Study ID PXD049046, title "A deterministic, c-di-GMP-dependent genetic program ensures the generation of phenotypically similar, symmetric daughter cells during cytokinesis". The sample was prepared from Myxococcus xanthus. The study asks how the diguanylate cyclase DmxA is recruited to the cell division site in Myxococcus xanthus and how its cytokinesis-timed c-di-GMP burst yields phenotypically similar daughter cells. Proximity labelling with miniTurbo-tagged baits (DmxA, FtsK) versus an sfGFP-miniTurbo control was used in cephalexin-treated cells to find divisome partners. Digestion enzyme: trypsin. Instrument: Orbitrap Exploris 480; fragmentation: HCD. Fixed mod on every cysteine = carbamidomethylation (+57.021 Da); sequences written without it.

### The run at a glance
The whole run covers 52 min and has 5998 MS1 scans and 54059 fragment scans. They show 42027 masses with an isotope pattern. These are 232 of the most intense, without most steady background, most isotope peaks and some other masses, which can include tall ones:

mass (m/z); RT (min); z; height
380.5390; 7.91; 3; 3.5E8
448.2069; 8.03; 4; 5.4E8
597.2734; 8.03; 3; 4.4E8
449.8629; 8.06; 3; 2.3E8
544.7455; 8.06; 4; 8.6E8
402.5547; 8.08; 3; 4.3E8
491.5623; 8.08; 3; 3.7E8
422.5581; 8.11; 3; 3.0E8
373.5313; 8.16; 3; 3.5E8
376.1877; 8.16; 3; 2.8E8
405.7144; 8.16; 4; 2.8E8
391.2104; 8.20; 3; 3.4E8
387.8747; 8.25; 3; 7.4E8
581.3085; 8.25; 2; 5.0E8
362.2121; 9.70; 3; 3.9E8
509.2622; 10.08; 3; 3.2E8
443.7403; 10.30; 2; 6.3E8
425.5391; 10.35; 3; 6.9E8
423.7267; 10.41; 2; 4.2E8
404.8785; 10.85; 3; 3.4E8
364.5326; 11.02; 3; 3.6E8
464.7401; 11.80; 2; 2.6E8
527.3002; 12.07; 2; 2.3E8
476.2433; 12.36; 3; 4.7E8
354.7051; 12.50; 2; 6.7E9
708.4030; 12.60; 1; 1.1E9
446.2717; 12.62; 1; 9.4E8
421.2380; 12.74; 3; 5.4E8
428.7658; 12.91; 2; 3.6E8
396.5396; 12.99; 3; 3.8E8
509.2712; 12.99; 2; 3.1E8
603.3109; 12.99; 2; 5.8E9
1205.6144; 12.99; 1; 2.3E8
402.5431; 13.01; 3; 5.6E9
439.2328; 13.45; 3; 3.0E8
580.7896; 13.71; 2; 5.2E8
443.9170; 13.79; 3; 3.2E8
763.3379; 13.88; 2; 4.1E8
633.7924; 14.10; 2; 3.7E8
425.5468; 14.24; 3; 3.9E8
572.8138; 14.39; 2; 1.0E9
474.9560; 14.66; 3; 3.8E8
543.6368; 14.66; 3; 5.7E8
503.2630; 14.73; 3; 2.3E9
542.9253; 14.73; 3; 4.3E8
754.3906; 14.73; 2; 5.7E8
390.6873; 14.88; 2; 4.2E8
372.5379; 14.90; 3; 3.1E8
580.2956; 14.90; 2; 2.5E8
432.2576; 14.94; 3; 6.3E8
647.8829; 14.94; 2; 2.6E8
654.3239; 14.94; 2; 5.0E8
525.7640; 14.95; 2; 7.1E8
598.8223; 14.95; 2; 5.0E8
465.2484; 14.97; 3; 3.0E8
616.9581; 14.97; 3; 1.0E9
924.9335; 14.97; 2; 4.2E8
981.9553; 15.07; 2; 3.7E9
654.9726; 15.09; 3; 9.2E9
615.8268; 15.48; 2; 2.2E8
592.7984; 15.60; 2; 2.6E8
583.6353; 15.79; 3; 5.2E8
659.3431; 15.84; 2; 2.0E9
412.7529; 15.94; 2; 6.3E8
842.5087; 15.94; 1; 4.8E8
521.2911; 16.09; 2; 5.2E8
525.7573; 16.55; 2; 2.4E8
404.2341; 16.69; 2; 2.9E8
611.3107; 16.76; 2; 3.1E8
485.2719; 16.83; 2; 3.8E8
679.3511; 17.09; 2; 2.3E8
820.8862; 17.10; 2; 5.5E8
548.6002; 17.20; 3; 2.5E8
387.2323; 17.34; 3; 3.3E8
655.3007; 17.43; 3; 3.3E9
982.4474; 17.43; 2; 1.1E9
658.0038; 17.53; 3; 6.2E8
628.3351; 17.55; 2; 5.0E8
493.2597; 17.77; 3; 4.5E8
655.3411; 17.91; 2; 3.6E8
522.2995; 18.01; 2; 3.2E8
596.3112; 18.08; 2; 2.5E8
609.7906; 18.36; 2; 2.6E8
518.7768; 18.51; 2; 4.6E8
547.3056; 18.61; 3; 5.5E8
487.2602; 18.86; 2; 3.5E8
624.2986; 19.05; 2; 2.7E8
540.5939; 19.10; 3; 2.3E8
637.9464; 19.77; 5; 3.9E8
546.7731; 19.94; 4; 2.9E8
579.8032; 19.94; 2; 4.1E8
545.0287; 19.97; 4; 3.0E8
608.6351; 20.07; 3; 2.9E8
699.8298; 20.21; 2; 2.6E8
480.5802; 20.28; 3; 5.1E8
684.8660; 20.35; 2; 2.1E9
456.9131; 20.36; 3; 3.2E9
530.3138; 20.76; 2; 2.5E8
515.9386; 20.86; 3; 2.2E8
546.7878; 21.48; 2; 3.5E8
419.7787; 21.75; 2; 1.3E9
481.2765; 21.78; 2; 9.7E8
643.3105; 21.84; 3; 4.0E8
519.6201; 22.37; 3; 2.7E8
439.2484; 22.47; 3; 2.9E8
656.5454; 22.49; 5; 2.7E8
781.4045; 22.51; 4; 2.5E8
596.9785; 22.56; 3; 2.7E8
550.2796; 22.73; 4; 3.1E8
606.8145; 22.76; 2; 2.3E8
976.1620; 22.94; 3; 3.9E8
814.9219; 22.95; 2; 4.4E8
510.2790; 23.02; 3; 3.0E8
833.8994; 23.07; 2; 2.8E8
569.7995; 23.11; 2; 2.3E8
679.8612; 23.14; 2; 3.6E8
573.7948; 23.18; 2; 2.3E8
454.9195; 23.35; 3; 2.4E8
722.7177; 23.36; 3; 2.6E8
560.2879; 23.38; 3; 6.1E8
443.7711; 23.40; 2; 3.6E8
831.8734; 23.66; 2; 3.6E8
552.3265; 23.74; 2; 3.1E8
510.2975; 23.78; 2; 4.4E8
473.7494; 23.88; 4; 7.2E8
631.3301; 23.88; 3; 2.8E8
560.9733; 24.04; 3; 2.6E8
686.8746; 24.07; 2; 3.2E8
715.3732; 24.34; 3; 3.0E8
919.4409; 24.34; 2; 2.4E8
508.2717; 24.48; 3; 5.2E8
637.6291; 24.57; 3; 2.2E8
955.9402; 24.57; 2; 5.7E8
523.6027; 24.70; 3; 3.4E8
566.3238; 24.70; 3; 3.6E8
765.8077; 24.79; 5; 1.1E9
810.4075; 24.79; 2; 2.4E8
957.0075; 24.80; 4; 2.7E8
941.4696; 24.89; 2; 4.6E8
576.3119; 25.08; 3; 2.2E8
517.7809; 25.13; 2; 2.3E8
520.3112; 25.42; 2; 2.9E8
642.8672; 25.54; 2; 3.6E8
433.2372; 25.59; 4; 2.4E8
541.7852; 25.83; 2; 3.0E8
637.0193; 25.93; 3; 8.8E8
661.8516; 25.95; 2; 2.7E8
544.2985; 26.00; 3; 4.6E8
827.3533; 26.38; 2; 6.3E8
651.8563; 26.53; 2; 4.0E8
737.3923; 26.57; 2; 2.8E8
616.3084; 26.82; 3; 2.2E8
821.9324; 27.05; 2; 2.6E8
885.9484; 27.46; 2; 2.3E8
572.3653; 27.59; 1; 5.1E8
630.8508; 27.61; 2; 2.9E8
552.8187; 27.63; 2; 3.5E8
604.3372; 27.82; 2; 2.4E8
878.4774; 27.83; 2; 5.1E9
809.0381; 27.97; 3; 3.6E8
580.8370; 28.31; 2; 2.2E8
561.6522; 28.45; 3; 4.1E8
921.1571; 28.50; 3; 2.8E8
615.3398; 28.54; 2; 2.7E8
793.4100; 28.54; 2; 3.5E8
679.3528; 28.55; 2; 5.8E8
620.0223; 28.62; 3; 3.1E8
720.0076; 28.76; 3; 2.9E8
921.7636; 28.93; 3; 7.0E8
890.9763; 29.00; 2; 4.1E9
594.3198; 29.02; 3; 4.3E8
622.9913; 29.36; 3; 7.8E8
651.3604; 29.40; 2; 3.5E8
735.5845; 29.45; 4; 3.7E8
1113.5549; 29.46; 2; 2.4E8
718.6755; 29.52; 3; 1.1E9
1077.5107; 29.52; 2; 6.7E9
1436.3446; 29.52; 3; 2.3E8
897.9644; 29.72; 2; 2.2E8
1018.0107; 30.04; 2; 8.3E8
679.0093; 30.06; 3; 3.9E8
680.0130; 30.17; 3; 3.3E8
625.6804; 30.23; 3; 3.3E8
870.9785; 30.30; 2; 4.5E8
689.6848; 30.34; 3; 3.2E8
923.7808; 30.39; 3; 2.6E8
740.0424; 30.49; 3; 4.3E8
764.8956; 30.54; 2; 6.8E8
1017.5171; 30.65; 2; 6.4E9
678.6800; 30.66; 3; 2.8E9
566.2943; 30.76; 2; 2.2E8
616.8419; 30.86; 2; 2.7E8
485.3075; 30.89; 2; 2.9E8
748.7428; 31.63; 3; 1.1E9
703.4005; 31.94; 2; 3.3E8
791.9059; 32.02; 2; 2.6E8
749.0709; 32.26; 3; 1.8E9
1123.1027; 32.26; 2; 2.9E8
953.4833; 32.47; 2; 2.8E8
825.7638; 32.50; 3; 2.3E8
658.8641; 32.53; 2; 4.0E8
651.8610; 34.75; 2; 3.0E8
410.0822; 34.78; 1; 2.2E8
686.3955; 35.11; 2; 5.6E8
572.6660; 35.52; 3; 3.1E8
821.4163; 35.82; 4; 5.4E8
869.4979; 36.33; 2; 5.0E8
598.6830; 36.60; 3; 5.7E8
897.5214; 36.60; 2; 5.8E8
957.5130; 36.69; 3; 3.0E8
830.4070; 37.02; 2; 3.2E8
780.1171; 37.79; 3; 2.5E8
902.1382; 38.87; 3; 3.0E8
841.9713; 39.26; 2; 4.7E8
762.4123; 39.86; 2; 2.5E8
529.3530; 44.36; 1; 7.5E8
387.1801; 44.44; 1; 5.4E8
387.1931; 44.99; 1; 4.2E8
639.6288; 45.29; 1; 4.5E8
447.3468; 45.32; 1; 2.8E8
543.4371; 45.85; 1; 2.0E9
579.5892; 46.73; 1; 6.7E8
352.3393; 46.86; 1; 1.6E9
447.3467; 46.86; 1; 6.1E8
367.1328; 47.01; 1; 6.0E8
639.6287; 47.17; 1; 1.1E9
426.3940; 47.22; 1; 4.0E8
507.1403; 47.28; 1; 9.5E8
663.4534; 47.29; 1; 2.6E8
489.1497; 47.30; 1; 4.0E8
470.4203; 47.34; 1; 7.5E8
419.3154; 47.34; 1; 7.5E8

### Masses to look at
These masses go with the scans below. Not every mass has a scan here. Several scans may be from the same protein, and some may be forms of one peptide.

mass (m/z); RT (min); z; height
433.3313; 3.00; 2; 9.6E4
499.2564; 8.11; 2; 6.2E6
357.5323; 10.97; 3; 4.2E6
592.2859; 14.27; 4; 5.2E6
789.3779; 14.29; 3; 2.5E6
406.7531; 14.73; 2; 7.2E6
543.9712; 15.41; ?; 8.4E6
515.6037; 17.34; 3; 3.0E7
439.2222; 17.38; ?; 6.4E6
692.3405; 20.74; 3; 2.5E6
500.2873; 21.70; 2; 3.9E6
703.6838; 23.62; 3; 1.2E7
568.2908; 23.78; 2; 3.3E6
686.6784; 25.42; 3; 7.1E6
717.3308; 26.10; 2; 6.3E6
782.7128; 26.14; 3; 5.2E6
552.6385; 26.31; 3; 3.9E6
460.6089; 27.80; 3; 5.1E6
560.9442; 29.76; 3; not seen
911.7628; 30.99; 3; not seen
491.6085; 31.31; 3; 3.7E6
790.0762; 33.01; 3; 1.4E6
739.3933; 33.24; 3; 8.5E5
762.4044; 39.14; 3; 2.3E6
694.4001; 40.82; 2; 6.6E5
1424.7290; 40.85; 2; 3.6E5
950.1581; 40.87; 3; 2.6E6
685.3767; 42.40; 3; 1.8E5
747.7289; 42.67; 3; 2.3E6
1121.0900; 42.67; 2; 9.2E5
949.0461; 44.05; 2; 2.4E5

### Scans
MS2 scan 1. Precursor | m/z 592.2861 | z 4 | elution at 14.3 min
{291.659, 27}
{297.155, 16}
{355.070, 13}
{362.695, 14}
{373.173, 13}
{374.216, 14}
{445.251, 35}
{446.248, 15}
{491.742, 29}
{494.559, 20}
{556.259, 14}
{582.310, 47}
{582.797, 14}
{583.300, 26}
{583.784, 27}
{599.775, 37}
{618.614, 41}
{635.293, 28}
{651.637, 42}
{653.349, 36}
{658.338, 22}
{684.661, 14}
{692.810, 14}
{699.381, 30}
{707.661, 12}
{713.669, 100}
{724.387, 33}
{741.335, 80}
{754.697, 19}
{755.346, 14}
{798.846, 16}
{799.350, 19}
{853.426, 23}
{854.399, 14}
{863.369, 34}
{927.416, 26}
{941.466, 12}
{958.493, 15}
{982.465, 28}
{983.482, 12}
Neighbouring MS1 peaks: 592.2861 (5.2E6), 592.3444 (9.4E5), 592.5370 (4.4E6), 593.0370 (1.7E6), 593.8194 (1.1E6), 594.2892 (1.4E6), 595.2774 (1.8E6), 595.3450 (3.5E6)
Match: NLSVVKEDPDASEEEAAHAQAR (confident, 99%)
Matched peaks: 291.66 = y5 2+, 297.16 = b3-H2O, 362.70 = y7 2+, 373.17 = int(KED), 374.22 = y3, 445.25 = y4, 491.74 = y9 2+, 494.56 = y14 3+, 556.26 = y10 2+, 582.31 = y5, 599.78 = y11 2+, 618.61 = y17 3+, 635.29 = y12 2+, 651.64 = y18 3+, 653.35 = y6, 684.66 = y19 3+, 692.81 = y13 2+, 707.66 = b20 3+, 713.67 = y20 3+, 724.39 = y7, 741.34 = y14 2+, 798.85 = y15 2+, 799.35 = y15 2+ isotope, 853.43 = y8, 863.37 = y16 2+, 927.42 = y17 2+, 982.47 = y9

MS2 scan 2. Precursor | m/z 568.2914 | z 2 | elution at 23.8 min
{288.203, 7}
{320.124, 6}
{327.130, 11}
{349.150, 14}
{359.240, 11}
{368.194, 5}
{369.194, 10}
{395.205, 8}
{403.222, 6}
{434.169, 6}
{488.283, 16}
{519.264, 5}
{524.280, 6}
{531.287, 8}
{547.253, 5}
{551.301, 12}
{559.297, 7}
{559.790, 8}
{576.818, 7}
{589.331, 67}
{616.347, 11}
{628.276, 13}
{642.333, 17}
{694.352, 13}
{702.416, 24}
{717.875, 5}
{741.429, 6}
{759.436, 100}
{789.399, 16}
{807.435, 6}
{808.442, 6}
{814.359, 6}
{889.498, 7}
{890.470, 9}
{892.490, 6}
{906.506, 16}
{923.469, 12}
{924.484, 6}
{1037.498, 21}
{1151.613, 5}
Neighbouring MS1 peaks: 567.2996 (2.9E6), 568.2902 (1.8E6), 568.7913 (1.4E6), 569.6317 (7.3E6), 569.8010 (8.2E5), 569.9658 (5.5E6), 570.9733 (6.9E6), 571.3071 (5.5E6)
Match: GGDFGLTEALR (confident, 99%)
Matched peaks: 288.20 = y2, 320.12 = int(GDF), 359.24 = y3, 434.17 = b5, 488.28 = y4, 547.25 = b6, 589.33 = y5, 702.42 = y6, 741.43 = y7-H2O, 759.44 = y7, 906.51 = y8

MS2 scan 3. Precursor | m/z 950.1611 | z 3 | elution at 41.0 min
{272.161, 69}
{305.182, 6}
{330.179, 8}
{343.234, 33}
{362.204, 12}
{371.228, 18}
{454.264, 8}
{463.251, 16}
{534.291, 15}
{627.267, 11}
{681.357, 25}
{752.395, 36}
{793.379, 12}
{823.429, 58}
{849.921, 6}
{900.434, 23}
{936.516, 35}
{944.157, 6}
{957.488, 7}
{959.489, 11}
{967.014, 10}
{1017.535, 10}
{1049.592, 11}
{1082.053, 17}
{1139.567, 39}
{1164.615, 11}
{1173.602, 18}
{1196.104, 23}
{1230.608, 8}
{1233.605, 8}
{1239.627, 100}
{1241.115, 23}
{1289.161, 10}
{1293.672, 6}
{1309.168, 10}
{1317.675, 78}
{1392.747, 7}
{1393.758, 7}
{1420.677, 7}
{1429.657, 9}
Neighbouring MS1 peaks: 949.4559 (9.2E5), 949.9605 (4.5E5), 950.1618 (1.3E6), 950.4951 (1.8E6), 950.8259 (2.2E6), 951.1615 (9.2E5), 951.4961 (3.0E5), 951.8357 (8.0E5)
Match: TLGVSLDETTRPADVEDILAAFATGTGK (confident, 99%)
Matched peaks: 272.16 = b3, 305.18 = y3, 343.23 = a4, 362.20 = y4, 371.23 = b4, 463.25 = y5, 534.29 = y6, 627.27 = int(PADVED), 681.36 = y7, 752.40 = y8, 823.43 = y9, 900.43 = b17 2+, 936.52 = y10, 944.16 = precursor-H2O 3+, 967.01 = y19 2+, 1017.54 = y20 2+, 1049.59 = y11, 1082.05 = y21 2+, 1139.57 = y22 2+, 1164.62 = y12, 1173.60 = b11, 1196.10 = y23 2+, 1230.61 = y24-H2O 2+, 1239.63 = y24 2+, 1289.16 = y25 2+, 1293.67 = y13, 1309.17 = y26-NH3 2+, 1317.68 = y26 2+, 1392.75 = y14, 1393.76 = y14 isotope

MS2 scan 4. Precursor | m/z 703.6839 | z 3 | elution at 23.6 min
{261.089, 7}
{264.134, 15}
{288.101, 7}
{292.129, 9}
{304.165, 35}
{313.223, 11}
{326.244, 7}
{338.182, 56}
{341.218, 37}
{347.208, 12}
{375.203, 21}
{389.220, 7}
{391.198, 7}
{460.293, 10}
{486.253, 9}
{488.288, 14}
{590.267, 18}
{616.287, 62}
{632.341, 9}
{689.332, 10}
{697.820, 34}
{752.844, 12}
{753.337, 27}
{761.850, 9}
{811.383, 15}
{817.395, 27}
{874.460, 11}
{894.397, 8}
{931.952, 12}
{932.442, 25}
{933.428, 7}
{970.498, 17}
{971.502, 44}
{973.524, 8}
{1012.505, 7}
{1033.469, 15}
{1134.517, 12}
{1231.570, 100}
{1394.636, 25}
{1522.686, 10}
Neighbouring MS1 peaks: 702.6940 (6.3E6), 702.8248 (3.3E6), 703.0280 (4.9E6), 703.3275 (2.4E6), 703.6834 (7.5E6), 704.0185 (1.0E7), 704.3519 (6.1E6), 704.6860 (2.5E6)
Match: FVGALVQYPTTDGAVHDYR (confident, 99%)
Matched peaks: 264.13 = int(QY-CO), 292.13 = int(QY), 304.17 = b3, 338.18 = y2, 341.22 = int(LVQ), 347.21 = a4, 375.20 = b4, 391.20 = int(VQY), 460.29 = a5, 488.29 = b5, 590.27 = y4, 616.29 = y11 2+, 689.33 = y5, 697.82 = y12 2+, 752.84 = y13-H2O 2+, 753.34 = y13-NH3 2+, 761.85 = y13 2+, 811.38 = y14 2+, 817.40 = y7, 931.95 = y17 2+, 1033.47 = y9, 1134.52 = y10, 1231.57 = y11, 1394.64 = y12, 1522.69 = y13

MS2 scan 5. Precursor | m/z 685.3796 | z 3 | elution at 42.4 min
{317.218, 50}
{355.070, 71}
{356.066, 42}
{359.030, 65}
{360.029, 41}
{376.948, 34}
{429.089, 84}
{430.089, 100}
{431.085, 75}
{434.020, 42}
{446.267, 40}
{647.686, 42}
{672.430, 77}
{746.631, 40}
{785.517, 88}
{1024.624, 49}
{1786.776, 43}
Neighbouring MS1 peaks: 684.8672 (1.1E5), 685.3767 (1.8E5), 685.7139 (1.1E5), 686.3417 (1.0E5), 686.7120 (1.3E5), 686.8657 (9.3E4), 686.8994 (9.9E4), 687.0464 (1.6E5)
Match: IEVGEPSVEDTILILEGLK (possible, 60%)
Matched peaks: 317.22 = y3, 446.27 = y4, 647.69 = y18 3+, 672.43 = y6, 785.52 = y7

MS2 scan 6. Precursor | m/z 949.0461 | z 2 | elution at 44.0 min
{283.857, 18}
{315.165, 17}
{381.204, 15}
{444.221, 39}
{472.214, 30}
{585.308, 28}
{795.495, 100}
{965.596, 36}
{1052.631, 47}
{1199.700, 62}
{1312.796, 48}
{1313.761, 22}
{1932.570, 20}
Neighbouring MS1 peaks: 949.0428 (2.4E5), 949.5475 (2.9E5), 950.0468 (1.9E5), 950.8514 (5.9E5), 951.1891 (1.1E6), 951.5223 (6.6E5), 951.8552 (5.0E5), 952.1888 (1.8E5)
Match: LDGWILFSGLPPEVILK (probable, 90%)
Matched peaks: 444.22 = a4, 472.21 = b4, 585.31 = b5, 795.50 = y7, 965.60 = y9, 1052.63 = y10, 1199.70 = y11, 1312.80 = y12

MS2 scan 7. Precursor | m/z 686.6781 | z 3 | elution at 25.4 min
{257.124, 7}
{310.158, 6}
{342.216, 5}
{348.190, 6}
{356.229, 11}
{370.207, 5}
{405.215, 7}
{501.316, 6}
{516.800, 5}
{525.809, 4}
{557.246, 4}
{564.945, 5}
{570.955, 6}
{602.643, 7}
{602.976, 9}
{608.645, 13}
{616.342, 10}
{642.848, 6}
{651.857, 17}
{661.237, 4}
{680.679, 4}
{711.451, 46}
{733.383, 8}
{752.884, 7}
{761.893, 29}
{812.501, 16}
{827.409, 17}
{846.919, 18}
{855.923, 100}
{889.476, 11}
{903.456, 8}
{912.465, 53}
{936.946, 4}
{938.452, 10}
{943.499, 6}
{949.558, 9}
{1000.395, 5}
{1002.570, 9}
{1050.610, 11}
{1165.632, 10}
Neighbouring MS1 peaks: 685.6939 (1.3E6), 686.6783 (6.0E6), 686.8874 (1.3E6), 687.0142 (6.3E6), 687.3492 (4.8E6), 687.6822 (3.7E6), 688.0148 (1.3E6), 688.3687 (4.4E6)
Match: SFIGMGYHDTHTPNVILR (confident, 99%)
Matched peaks: 348.19 = b3, 356.23 = y6 2+, 405.22 = b4, 516.80 = y9-H2O 2+, 525.81 = y9 2+, 570.96 = y15 3+, 608.65 = y16 3+, 642.85 = y11-H2O 2+, 651.86 = y11 2+, 680.68 = precursor-H2O 3+, 711.45 = y6, 733.38 = y12 2+, 752.88 = y13-H2O 2+, 761.89 = y13 2+, 812.50 = y7, 827.41 = y14 2+, 846.92 = y15-H2O 2+, 855.92 = y15 2+, 903.46 = y16-H2O 2+, 912.47 = y16 2+, 949.56 = y8, 1050.61 = y9, 1165.63 = y10

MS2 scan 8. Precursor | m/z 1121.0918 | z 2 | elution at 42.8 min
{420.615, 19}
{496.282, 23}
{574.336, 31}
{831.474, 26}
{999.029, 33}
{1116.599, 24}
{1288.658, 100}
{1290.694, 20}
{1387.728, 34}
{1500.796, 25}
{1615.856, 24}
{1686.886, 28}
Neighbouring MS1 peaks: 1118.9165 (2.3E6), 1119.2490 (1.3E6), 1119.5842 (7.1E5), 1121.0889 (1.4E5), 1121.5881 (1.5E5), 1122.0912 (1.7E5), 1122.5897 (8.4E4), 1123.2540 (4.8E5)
Match: SSAPVLADLVGDGVESAVSQALR (probable, 90%)
Matched peaks: 496.28 = int(PVLAD), 574.34 = y5, 831.47 = y8, 1116.60 = y11, 1288.66 = y13, 1387.73 = y14, 1500.80 = y15, 1615.86 = y16, 1686.89 = y17

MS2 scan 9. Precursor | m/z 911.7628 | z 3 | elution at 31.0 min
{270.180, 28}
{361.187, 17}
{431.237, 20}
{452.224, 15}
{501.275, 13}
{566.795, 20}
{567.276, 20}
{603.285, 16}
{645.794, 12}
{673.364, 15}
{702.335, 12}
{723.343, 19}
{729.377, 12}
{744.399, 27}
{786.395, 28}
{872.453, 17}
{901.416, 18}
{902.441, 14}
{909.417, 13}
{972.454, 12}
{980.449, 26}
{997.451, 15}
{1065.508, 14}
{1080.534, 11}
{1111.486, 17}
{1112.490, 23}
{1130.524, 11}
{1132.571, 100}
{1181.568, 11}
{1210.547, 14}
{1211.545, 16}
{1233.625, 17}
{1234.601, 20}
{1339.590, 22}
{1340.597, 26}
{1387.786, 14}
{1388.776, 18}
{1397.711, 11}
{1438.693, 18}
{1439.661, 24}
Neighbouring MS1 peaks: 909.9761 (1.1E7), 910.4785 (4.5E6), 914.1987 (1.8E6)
Match: NVFQNPGWYTQ[Deamidated]YTPYQAEIAQGR via the M+1 peak (likely, 75%); else NVFQN[Deamidated]PGWYTQYTPYQAEIAQGR via the M+1 peak (unlikely, 5%)
Matched peaks, taking the likeliest candidate: 361.19 = b3, 431.24 = y4, 566.80 = y10 2+, 603.29 = b5, 673.36 = y6, 744.40 = y7, 872.45 = y8, 1065.51 = y18 2+, 1132.57 = y10, 1233.63 = y11

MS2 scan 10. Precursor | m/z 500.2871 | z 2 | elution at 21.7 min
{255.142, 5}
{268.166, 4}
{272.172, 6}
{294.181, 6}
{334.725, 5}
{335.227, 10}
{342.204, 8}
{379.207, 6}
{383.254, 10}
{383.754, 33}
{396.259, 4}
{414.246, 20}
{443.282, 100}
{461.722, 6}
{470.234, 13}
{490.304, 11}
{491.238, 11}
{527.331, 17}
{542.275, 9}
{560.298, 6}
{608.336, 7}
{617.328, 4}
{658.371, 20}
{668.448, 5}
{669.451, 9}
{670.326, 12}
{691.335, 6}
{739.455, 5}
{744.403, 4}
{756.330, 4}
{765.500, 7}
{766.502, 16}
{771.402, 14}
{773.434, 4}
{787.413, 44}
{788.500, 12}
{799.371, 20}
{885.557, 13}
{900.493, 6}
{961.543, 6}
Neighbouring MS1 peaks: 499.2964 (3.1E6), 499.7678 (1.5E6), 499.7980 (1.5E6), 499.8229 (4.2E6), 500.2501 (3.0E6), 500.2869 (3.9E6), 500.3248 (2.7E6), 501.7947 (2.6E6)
Match: VLEMLAAPR (confident, 99%)
Matched peaks: 255.14 = y2-NH3, 272.17 = y2, 342.20 = b3, 414.25 = y4, 527.33 = y5, 658.37 = y6, 787.41 = y7, 900.49 = y8
Apparently also in the isolation window: IPGLKPVFK/2 at m/z 499.82, with 268.17 = b3, 294.18 = y2, 490.30 = y4, 788.50 = y7, 885.56 = y8

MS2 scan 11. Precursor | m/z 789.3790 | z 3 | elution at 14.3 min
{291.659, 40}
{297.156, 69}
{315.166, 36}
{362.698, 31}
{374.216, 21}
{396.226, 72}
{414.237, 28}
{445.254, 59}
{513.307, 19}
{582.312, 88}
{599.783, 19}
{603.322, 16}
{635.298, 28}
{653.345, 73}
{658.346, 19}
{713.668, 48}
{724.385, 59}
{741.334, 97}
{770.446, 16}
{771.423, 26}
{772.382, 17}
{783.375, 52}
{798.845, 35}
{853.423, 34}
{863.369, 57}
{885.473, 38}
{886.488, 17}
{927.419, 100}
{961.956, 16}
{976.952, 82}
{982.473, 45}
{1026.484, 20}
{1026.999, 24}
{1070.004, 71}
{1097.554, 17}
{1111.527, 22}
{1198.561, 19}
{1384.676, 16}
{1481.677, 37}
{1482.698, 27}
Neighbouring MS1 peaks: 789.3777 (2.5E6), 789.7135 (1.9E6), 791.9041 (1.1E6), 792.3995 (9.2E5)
The same neutral mass as scan 1, in a different charge state and at about the same time. Shared peaks include scan 1's y9, y11 2+, y12 2+, y14 2+, y15 2+, y16 2+, y17 2+ and y20 3+.
Match: NLSVVKEDPDASEEEAAHAQAR (confident, 99%)
Matched peaks: 291.66 = y5 2+, 297.16 = b3-H2O, 315.17 = b3, 362.70 = y7 2+, 374.22 = y3, 396.23 = b4-H2O, 414.24 = b4, 445.25 = y4, 513.31 = b5, 582.31 = y5, 599.78 = y11 2+, 635.30 = y12 2+, 653.35 = y6, 713.67 = y20 3+, 724.39 = y7, 741.33 = y14 2+, 770.45 = b7, 783.38 = precursor-H2O 3+, 798.85 = y15 2+, 853.42 = y8, 863.37 = y16 2+, 885.47 = b8, 927.42 = y17 2+, 976.95 = y18 2+, 982.47 = y9, 1026.48 = y19 2+, 1070.00 = y20 2+, 1097.55 = b10, 1111.53 = y10, 1198.56 = y11, 1384.68 = b13, 1481.68 = y14

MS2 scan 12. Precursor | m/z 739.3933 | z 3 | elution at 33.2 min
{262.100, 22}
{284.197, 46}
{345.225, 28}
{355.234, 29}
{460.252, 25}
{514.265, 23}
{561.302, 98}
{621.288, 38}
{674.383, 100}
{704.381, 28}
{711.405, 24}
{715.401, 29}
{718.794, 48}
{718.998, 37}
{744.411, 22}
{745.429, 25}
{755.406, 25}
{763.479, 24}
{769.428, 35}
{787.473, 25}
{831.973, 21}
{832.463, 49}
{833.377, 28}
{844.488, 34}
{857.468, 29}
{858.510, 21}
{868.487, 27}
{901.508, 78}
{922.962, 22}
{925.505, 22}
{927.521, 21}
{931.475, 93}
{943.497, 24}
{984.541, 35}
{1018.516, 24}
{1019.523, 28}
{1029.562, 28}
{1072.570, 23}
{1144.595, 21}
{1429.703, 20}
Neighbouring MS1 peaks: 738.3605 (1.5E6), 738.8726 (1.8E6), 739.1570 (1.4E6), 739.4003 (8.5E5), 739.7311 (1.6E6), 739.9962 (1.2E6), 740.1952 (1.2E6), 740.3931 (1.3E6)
Match: LIGAPPGYVGFDQGGLLTDAVR (confident, 99%)
Matched peaks: 284.20 = b3, 345.23 = y3, 355.23 = b4, 460.25 = y4, 514.27 = int(PPGYV), 561.30 = y5, 674.38 = y6, 769.43 = b8, 787.47 = y7, 844.49 = y8, 868.49 = b9, 901.51 = y9, 922.96 = y18-NH3 2+, 925.51 = b10, 931.48 = y18 2+, 1029.56 = y10, 1072.57 = b11, 1144.60 = y11, 1429.70 = b15

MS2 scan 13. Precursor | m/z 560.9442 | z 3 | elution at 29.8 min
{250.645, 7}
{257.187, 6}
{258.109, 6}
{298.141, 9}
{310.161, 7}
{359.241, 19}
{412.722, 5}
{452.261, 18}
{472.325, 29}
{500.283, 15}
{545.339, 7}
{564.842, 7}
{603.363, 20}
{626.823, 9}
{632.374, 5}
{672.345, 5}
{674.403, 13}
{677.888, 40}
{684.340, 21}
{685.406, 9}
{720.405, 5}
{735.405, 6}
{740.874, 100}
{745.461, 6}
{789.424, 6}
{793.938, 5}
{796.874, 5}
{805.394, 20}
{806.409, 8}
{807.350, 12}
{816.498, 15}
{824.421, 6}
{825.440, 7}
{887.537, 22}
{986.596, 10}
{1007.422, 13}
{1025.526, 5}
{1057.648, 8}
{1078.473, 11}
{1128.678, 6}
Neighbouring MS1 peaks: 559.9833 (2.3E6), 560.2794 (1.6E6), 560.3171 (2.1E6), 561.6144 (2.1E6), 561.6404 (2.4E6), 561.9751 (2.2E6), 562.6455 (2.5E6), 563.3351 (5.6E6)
Match: AELDRFCDAMIAIR (confident, 99%)
Matched peaks: 359.24 = y3, 472.33 = y4, 603.36 = y5, 626.82 = y10 2+, 674.40 = y6, 684.34 = y11 2+, 740.87 = y12 2+, 789.42 = y7, 796.87 = y13-NH3 2+, 805.39 = y13 2+, 1007.42 = b8, 1078.47 = b9

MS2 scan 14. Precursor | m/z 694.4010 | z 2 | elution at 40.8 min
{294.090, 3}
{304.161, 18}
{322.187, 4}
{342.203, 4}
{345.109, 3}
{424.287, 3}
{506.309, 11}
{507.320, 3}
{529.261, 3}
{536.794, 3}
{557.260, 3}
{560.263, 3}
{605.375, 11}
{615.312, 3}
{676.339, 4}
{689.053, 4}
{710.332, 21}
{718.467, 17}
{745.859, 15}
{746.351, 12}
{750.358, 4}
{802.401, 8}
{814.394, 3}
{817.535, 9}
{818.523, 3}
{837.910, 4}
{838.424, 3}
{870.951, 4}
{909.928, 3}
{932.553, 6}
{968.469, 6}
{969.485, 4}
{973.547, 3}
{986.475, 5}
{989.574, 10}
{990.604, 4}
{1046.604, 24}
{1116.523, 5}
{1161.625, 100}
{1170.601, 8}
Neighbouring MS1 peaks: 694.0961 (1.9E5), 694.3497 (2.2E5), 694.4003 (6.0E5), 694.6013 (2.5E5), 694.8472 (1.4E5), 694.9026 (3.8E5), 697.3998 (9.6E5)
Match: LIDGGDVLVALFR (confident, 99%)
Matched peaks: 322.19 = y2, 342.20 = b3, 506.31 = y4, 605.38 = y5, 718.47 = y6, 817.54 = y7, 932.55 = y8, 989.57 = y9, 1046.60 = y10, 1161.63 = y11

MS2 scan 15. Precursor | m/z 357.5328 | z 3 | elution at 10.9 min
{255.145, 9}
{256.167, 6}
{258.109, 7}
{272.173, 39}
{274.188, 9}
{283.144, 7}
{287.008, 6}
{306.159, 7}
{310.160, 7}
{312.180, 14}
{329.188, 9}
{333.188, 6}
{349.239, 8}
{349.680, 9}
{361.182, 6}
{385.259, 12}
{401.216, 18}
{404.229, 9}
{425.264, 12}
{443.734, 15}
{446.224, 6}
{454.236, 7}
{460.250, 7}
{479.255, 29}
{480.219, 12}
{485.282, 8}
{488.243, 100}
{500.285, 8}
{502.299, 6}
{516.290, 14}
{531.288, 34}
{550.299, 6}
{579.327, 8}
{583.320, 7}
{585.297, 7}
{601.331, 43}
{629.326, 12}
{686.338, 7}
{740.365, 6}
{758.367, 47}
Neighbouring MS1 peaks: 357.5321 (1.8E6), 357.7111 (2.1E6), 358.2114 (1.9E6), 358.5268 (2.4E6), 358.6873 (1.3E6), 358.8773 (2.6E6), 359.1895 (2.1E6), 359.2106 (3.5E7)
Match: LAKEEDLPR (confident, 99%)
Matched peaks: 255.15 = y2-NH3, 272.17 = y2, 306.16 = y5-H2O 2+, 385.26 = y3, 443.73 = y7 2+, 479.26 = y8 2+, 500.29 = y4, 629.33 = y5, 686.34 = b6, 740.37 = y6-H2O, 758.37 = y6

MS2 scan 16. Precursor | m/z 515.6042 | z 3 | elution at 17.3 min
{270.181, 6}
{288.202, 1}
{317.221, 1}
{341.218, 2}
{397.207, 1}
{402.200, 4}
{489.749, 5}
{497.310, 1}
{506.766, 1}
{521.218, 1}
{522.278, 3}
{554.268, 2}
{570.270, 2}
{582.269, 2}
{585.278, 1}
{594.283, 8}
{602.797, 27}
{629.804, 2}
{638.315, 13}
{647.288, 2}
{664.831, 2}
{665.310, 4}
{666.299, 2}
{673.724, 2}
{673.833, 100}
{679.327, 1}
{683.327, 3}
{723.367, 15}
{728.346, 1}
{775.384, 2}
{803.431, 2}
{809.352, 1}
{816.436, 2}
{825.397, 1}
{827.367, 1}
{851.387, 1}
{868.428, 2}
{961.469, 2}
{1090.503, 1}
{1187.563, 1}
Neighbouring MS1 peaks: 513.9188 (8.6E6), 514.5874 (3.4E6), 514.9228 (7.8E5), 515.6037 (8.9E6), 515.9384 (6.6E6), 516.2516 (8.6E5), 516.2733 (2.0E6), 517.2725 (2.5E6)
Match: VVAAPEWNRPYSR (confident, 99%)
Matched peaks: 270.18 = b3, 341.22 = b4, 489.75 = y7 2+, 554.27 = y8 2+, 594.28 = y9-NH3 2+, 602.80 = y9 2+, 629.80 = y10-NH3 2+, 638.32 = y10 2+, 664.83 = y11-H2O 2+, 673.83 = y11 2+, 683.33 = int(PEWNR), 723.37 = y12 2+, 775.38 = y6-NH3, 961.47 = y7-NH3, 1090.50 = y8-NH3, 1187.56 = y9-NH3

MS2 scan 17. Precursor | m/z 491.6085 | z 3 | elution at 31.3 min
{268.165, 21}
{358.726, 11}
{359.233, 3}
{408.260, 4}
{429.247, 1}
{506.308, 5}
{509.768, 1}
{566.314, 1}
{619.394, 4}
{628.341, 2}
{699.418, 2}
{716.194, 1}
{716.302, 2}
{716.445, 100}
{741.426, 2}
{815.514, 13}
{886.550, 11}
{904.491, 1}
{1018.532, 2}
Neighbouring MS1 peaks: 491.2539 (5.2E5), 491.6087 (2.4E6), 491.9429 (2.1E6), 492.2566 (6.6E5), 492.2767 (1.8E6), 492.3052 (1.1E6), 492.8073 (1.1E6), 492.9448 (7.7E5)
Match: LDLLNYISHGVTK (probable, 90%)
Matched peaks: 509.77 = y9 2+, 566.31 = y10 2+, 628.34 = y6, 741.43 = y7, 904.49 = y8, 1018.53 = y9

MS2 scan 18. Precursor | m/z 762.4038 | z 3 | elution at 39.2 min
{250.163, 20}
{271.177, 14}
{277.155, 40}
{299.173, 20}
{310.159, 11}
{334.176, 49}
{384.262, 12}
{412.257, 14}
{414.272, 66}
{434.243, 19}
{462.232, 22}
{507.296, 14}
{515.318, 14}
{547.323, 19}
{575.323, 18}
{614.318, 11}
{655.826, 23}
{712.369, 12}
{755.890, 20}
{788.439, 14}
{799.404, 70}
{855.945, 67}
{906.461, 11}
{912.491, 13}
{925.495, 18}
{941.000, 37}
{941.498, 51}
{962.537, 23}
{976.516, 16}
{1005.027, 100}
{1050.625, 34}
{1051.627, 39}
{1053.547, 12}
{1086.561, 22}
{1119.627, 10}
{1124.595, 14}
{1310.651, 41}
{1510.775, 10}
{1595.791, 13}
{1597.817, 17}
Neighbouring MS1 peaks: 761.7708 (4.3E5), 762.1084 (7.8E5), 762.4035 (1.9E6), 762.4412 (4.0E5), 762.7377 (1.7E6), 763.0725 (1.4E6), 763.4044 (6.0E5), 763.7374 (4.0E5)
Match: IYGAGLLSSIGEAQHCLTPAVK (confident, 99%)
Matched peaks: 277.16 = b2, 299.17 = int(GAGL), 334.18 = b3, 414.27 = y4, 434.24 = a5, 462.23 = b5, 515.32 = y5, 547.32 = a6, 575.32 = b6, 655.83 = y12 2+, 712.37 = y13 2+, 755.89 = y14 2+, 788.44 = y7, 799.40 = y15 2+, 855.95 = y16 2+, 912.49 = y17 2+, 925.50 = y8, 941.00 = y18 2+, 941.50 = y18 2+ isotope, 976.52 = y19 2+, 1005.03 = y20 2+, 1053.55 = y9, 1086.56 = y21 2+, 1124.60 = y10, 1310.65 = y12, 1510.78 = y14, 1597.82 = y15

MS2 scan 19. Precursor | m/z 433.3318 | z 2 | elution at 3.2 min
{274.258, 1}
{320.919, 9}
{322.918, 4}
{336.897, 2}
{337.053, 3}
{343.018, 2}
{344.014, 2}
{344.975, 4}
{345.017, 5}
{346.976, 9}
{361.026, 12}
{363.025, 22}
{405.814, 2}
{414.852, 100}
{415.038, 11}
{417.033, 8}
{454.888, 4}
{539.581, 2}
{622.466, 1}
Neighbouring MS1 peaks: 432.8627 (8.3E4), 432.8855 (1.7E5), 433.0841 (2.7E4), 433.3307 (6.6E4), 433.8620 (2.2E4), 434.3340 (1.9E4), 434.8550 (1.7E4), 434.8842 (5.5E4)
Match: unidentified

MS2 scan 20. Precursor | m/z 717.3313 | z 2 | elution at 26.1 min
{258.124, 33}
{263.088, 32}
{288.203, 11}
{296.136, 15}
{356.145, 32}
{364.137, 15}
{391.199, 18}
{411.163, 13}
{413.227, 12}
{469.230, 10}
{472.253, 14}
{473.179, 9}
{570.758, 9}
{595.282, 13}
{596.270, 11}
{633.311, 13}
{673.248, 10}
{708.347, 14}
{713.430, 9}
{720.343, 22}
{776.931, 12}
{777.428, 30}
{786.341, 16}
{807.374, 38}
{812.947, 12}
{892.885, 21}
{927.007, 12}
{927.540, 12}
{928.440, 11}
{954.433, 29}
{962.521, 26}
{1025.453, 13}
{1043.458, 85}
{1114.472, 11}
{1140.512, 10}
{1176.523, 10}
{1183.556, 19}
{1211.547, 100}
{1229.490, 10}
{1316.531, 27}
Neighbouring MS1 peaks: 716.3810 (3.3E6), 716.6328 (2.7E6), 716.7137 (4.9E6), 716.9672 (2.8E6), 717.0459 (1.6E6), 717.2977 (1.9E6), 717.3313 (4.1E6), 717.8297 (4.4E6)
Match: AWLAEHGYDPAFG (confident, 99%)
Matched peaks: 258.12 = b2, 391.20 = y4, 473.18 = int(HGYD), 570.76 = b10 2+, 708.35 = b6, 928.44 = b8, 1025.45 = b9-H2O, 1043.46 = b9, 1140.51 = b10, 1176.52 = y11, 1183.56 = a11, 1211.55 = b11

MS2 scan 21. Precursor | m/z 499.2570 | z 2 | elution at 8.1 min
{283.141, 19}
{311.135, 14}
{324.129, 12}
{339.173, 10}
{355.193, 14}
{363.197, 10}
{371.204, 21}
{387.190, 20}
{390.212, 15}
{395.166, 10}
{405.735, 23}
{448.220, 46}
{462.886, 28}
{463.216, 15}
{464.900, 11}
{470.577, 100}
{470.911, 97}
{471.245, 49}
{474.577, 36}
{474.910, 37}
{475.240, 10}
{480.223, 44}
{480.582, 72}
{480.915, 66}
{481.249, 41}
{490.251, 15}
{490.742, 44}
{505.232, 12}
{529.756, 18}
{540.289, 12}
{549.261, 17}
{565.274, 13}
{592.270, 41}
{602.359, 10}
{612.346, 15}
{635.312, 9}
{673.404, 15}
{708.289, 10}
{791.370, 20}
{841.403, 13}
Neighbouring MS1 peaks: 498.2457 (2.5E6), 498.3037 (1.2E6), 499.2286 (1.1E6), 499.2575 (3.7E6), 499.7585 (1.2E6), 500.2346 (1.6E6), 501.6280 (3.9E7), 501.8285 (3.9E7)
Match: no reliable match

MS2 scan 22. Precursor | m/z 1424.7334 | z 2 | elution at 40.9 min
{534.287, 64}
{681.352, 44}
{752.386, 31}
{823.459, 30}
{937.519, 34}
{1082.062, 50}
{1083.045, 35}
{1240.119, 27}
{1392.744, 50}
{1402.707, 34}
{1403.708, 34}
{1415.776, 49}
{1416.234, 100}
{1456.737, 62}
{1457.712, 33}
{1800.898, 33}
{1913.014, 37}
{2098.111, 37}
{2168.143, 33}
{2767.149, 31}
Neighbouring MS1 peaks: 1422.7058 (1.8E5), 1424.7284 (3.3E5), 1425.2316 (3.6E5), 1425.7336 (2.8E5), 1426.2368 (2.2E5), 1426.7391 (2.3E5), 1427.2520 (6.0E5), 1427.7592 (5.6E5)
Same neutral mass as scan 3, in a different charge state and at about the same time. Shared peaks include that scan's y6, y7, y8, y14 and y21 2+.
Match: TLGVSLDETTRPADVEDILAAFATGTGK (possible, 60%)
Matched peaks: 534.29 = y6, 681.35 = y7, 752.39 = y8, 1082.06 = y21 2+, 1392.74 = y14, 1416.23 = precursor-NH3 2+, 1456.74 = b14, 2168.14 = b21

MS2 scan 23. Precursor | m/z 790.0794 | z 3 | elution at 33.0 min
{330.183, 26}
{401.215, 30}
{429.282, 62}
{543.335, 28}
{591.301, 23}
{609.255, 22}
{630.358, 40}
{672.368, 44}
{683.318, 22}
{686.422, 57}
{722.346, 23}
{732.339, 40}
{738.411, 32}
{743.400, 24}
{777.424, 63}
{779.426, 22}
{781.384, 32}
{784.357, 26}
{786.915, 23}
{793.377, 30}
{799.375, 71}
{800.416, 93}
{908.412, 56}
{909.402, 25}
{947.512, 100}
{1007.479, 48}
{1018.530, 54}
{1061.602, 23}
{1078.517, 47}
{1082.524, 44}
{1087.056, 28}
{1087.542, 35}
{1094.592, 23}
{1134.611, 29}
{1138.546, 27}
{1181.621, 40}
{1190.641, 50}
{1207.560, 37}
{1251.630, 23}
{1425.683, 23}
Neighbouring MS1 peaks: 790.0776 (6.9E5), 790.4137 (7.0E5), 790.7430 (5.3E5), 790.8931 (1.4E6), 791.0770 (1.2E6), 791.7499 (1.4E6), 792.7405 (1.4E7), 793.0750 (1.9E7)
Match: ALDDKPWSGPALVAFGAGTLPER (probable, 90%)
Matched peaks: 401.22 = y3, 672.37 = y6, 743.40 = y7, 800.42 = y8, 947.51 = y9, 1018.53 = y10, 1138.55 = b11, 1251.63 = b12
Apparently also in the isolation window: HVTGEAHPPDYPHQPSNISFGIFSPLTGR/4 at m/z 790.39, with 630.36 = y6, 732.34 = b7, 777.42 = y7, 1094.59 = y10, 1181.62 = y11

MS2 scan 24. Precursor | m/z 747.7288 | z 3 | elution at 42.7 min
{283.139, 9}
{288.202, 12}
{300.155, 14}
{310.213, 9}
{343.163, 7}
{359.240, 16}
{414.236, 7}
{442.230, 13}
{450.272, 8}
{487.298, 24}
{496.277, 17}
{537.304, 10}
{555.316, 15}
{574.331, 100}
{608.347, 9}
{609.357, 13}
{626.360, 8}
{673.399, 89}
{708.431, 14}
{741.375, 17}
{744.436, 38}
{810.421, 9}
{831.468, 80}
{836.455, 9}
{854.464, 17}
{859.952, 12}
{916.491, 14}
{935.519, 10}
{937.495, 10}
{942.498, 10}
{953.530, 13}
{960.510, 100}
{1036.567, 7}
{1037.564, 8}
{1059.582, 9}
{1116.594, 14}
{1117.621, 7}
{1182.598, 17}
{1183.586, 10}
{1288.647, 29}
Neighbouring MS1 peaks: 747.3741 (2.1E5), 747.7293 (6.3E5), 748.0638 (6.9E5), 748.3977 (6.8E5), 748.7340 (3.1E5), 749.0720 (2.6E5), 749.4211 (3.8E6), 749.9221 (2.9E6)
The same neutral mass as scan 8, in a different charge state and at about the same time. Shared peaks include that scan's y5, y8, y11 and y13.
Match: SSAPVLADLVGDGVESAVSQALR (confident, 99%)
Matched peaks: 288.20 = y2, 300.16 = int(LAD), 310.21 = int(PVL), 343.16 = b4, 359.24 = y3, 414.24 = a5, 442.23 = b5, 487.30 = y4, 496.28 = int(PVLAD), 537.30 = b6-H2O, 555.32 = b6, 574.33 = y5, 609.36 = int(PVLADL), 673.40 = y6, 741.38 = b8, 744.44 = y7, 831.47 = y8, 836.46 = b9-H2O, 854.46 = b9, 935.52 = b10-H2O, 942.50 = y9-H2O, 953.53 = b10, 960.51 = y9, 1059.58 = y10, 1116.59 = y11, 1182.60 = b13, 1288.65 = y13

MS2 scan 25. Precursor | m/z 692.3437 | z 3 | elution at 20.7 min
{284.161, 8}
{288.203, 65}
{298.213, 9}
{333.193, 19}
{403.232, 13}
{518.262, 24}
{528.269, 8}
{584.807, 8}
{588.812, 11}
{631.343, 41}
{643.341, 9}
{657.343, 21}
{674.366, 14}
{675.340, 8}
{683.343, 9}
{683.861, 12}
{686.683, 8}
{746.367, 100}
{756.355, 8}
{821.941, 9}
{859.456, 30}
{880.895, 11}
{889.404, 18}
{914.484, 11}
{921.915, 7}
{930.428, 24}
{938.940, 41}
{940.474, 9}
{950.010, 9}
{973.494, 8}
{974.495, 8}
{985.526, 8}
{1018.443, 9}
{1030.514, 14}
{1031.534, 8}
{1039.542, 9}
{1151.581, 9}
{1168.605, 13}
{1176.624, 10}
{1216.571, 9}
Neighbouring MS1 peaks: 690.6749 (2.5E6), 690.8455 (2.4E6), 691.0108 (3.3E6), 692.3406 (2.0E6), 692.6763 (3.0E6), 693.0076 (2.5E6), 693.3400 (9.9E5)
Match: VVVTKCDENGNIDLDDLR (confident, 99%)
Matched peaks: 288.20 = y2, 298.21 = b3, 403.23 = y3, 518.26 = y4, 631.34 = y5, 746.37 = y6, 859.46 = y7, 880.90 = y15-NH3 2+, 889.40 = y15 2+, 930.43 = y16-NH3 2+, 938.94 = y16 2+, 973.49 = y8, 974.50 = y8 isotope, 1030.51 = y9, 1216.57 = b11

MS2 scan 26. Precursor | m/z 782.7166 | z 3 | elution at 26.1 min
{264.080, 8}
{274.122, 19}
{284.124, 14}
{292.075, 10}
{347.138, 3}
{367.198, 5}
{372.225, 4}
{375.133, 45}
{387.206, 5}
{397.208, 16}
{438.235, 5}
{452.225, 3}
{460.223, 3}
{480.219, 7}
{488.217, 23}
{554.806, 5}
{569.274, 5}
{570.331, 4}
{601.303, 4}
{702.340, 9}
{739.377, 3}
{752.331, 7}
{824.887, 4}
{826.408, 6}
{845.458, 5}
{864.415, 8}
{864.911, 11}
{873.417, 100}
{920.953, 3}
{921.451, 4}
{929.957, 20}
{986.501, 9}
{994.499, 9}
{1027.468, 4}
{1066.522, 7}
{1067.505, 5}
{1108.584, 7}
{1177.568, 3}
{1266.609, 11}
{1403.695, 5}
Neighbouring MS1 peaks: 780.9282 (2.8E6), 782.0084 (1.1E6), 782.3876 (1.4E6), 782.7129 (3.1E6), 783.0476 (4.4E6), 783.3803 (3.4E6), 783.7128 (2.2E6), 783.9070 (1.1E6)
Match: DVCLIPSSAHGTNPASAVMAGYK (probable, 90%)
Matched peaks: 274.12 = int(CL), 347.14 = a3, 367.20 = y3, 375.13 = b3, 387.21 = int(CLI), 438.24 = y4, 460.22 = a4, 480.22 = int(PSSAH), 488.22 = b4, 569.27 = y5, 601.30 = b5, 702.34 = y14 2+, 739.38 = y7, 824.89 = y17 2+, 826.41 = y8, 864.42 = y18-H2O 2+, 864.91 = y18-NH3 2+, 873.42 = y18 2+, 920.95 = y19-H2O 2+, 921.45 = y19-NH3 2+, 929.96 = y19 2+, 986.50 = y20 2+, 994.50 = y10, 1066.52 = y21 2+, 1266.61 = y13

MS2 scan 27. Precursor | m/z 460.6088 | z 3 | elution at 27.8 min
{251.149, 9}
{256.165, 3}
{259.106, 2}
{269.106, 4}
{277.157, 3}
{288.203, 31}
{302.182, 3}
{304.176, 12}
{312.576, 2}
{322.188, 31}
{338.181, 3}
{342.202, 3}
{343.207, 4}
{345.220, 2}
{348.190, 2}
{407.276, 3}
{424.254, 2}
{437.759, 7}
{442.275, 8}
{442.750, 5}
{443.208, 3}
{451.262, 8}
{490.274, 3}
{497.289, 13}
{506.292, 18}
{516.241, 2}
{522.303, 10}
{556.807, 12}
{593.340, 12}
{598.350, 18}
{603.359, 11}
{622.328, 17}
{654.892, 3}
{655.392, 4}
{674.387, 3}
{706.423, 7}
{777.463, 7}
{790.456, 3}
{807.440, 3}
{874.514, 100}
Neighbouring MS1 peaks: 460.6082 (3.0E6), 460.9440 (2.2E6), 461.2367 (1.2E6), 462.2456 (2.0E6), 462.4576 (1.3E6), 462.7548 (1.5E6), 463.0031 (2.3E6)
Match: ALALHPALAALYR (confident, 99%)
Matched peaks: 251.15 = int(LH), 256.17 = b3, 302.18 = b6 2+, 322.19 = int(ALH), 338.18 = y2, 348.19 = int(ALY), 424.25 = int(PALAA), 437.76 = y8 2+, 451.26 = y3, 506.29 = y9 2+, 522.30 = y4, 593.34 = y5, 598.35 = y11 2+, 603.36 = b6, 654.89 = y12 2+, 655.39 = y12 2+ isotope, 706.42 = y6, 777.46 = y7, 874.51 = y8

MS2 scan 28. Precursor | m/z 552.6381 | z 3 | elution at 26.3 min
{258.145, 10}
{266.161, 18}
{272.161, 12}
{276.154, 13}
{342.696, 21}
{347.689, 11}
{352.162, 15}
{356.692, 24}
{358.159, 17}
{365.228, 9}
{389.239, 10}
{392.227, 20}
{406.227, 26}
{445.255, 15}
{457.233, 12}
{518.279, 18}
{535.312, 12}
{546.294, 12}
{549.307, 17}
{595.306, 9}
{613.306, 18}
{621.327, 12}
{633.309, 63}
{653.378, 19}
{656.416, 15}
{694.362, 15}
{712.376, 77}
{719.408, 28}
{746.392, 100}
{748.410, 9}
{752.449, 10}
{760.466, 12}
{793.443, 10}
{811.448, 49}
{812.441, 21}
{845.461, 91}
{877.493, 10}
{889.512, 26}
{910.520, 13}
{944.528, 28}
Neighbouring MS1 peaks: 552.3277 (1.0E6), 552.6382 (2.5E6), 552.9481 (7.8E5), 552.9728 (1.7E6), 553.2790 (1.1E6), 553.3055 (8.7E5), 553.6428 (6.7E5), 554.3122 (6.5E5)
Match: KHPYSVVVLDEIEK (confident, 99%)
Matched peaks: 258.15 = y2-H2O, 266.16 = b2, 276.15 = y2, 347.69 = b6-H2O 2+, 356.69 = b6 2+, 358.16 = int(LDE), 389.24 = y3, 406.23 = b7 2+, 518.28 = y4, 546.29 = int(PYSVV), 613.31 = b5, 633.31 = y5, 694.36 = b6-H2O, 712.38 = b6, 746.39 = y6, 811.45 = b7, 845.46 = y7, 910.52 = b8, 944.53 = y8

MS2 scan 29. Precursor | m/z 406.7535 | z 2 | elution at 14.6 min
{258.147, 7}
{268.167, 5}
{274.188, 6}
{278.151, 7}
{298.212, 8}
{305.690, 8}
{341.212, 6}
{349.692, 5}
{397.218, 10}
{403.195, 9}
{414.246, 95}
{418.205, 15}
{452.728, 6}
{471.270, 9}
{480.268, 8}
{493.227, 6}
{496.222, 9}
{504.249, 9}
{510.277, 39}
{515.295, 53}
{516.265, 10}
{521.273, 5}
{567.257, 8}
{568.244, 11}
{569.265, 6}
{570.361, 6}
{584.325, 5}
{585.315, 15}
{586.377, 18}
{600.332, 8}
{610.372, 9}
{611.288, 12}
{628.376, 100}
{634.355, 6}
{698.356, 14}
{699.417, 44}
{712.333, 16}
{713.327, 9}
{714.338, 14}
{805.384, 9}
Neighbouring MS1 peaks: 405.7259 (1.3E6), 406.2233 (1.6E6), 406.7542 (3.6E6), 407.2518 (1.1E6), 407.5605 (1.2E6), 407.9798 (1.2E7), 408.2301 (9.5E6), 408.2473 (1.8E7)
Match: LALTPAAR (confident, 98%)
Matched peaks: 258.15 = y5 2+, 298.21 = b3, 305.69 = y6-H2O 2+, 341.21 = y7-H2O 2+, 397.22 = y4-NH3, 414.25 = y4, 515.30 = y5, 610.37 = y6-H2O, 628.38 = y6, 699.42 = y7

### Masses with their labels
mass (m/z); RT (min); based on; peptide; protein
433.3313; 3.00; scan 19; unassigned; -
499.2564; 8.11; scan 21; unassigned; -
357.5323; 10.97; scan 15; LAKEEDLPR; DUF4081 domain-containing protein (A0AAE6FWY1)
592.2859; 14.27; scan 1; NLSVVKEDPDASEEEAAHAQAR; Aromatic amino acid hydroxylase, biopterin-dependent (Q1D242)
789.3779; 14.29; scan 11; NLSVVKEDPDASEEEAAHAQAR; Aromatic amino acid hydroxylase, biopterin-dependent (Q1D242)
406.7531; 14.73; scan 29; LALTPAAR; clpA
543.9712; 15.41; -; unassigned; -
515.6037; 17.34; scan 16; VVAAPEWNRPYSR; gcvP
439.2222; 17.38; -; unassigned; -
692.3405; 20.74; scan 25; VVVTKCDENGNIDLDDLR; gcvP
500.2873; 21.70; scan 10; VLEMLAAPR; Aromatic amino acid hydroxylase, biopterin-dependent (Q1D242)
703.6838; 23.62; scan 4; FVGALVQYPTTDGAVHDYR; gcvP
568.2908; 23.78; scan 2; GGDFGLTEALR; Aromatic amino acid hydroxylase, biopterin-dependent (Q1D242)
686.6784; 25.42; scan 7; SFIGMGYHDTHTPNVILR; gcvP
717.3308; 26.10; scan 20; AWLAEHGYDPAFG; clpA
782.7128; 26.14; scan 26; DVCLIPSSAHGTNPASAVMAGYK; gcvP
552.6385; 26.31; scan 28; KHPYSVVVLDEIEK; clpA
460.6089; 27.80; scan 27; ALALHPALAALYR; Aromatic amino acid hydroxylase, biopterin-dependent (Q1D242)
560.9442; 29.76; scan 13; AELDRFCDAMIAIR; gcvP
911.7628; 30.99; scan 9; NVFQNPGWYTQ[Deamidated]YTPYQAEIAQGR via the M+1 peak (uncertain); gcvP
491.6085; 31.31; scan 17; LDLLNYISHGVTK; clpA
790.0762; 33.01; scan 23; ALDDKPWSGPALVAFGAGTLPER; Aromatic amino acid hydroxylase, biopterin-dependent (Q1D242)
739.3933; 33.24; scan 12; LIGAPPGYVGFDQGGLLTDAVR; clpA
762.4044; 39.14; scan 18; IYGAGLLSSIGEAQHCLTPAVK; Aromatic amino acid hydroxylase, biopterin-dependent (Q1D242)
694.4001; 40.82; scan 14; LIDGGDVLVALFR; clpA
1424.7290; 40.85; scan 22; TLGVSLDETTRPADVEDILAAFATGTGK (uncertain); gcvP, if the peptide is right
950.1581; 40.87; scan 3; TLGVSLDETTRPADVEDILAAFATGTGK; gcvP
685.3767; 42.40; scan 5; IEVGEPSVEDTILILEGLK (uncertain); clpA, if the peptide is right
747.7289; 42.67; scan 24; SSAPVLADLVGDGVESAVSQALR; gcvP
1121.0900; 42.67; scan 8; SSAPVLADLVGDGVESAVSQALR; gcvP
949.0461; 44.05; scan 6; LDGWILFSGLPPEVILK; clpA

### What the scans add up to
- Scans 1, 2, 10, 11, 18, 23 and 27: 6 peptides of Aromatic amino acid hydroxylase, biopterin-dependent (MXAN_5127, Q1D242). These scans cover residues 173-194, 232-253, 300-310, 329-337, 362-384 and 470-482 of its 525 residues.
- Scans 3, 4, 7, 8, 9, 13, 16, 24, 25 and 26: 9 peptides of Glycine dehydrogenase (decarboxylating) (gcvP, Q1D7X2). These scans cover residues 80-120, 212-230, 421-471, 599-639, 868-881 and 908-920 of its 971 residues. Scan 22 may belong here too.
- Scans 6, 12, 14, 17, 20, 28 and 29: 7 peptides of ATP-dependent Clp protease, ATP-binding subunit ClpA (clpA, Q1CZL2). These scans cover residues 105-117, 135-147, 543-578, 657-673 and 693-713 of its 765 residues. Scan 5 may belong here too.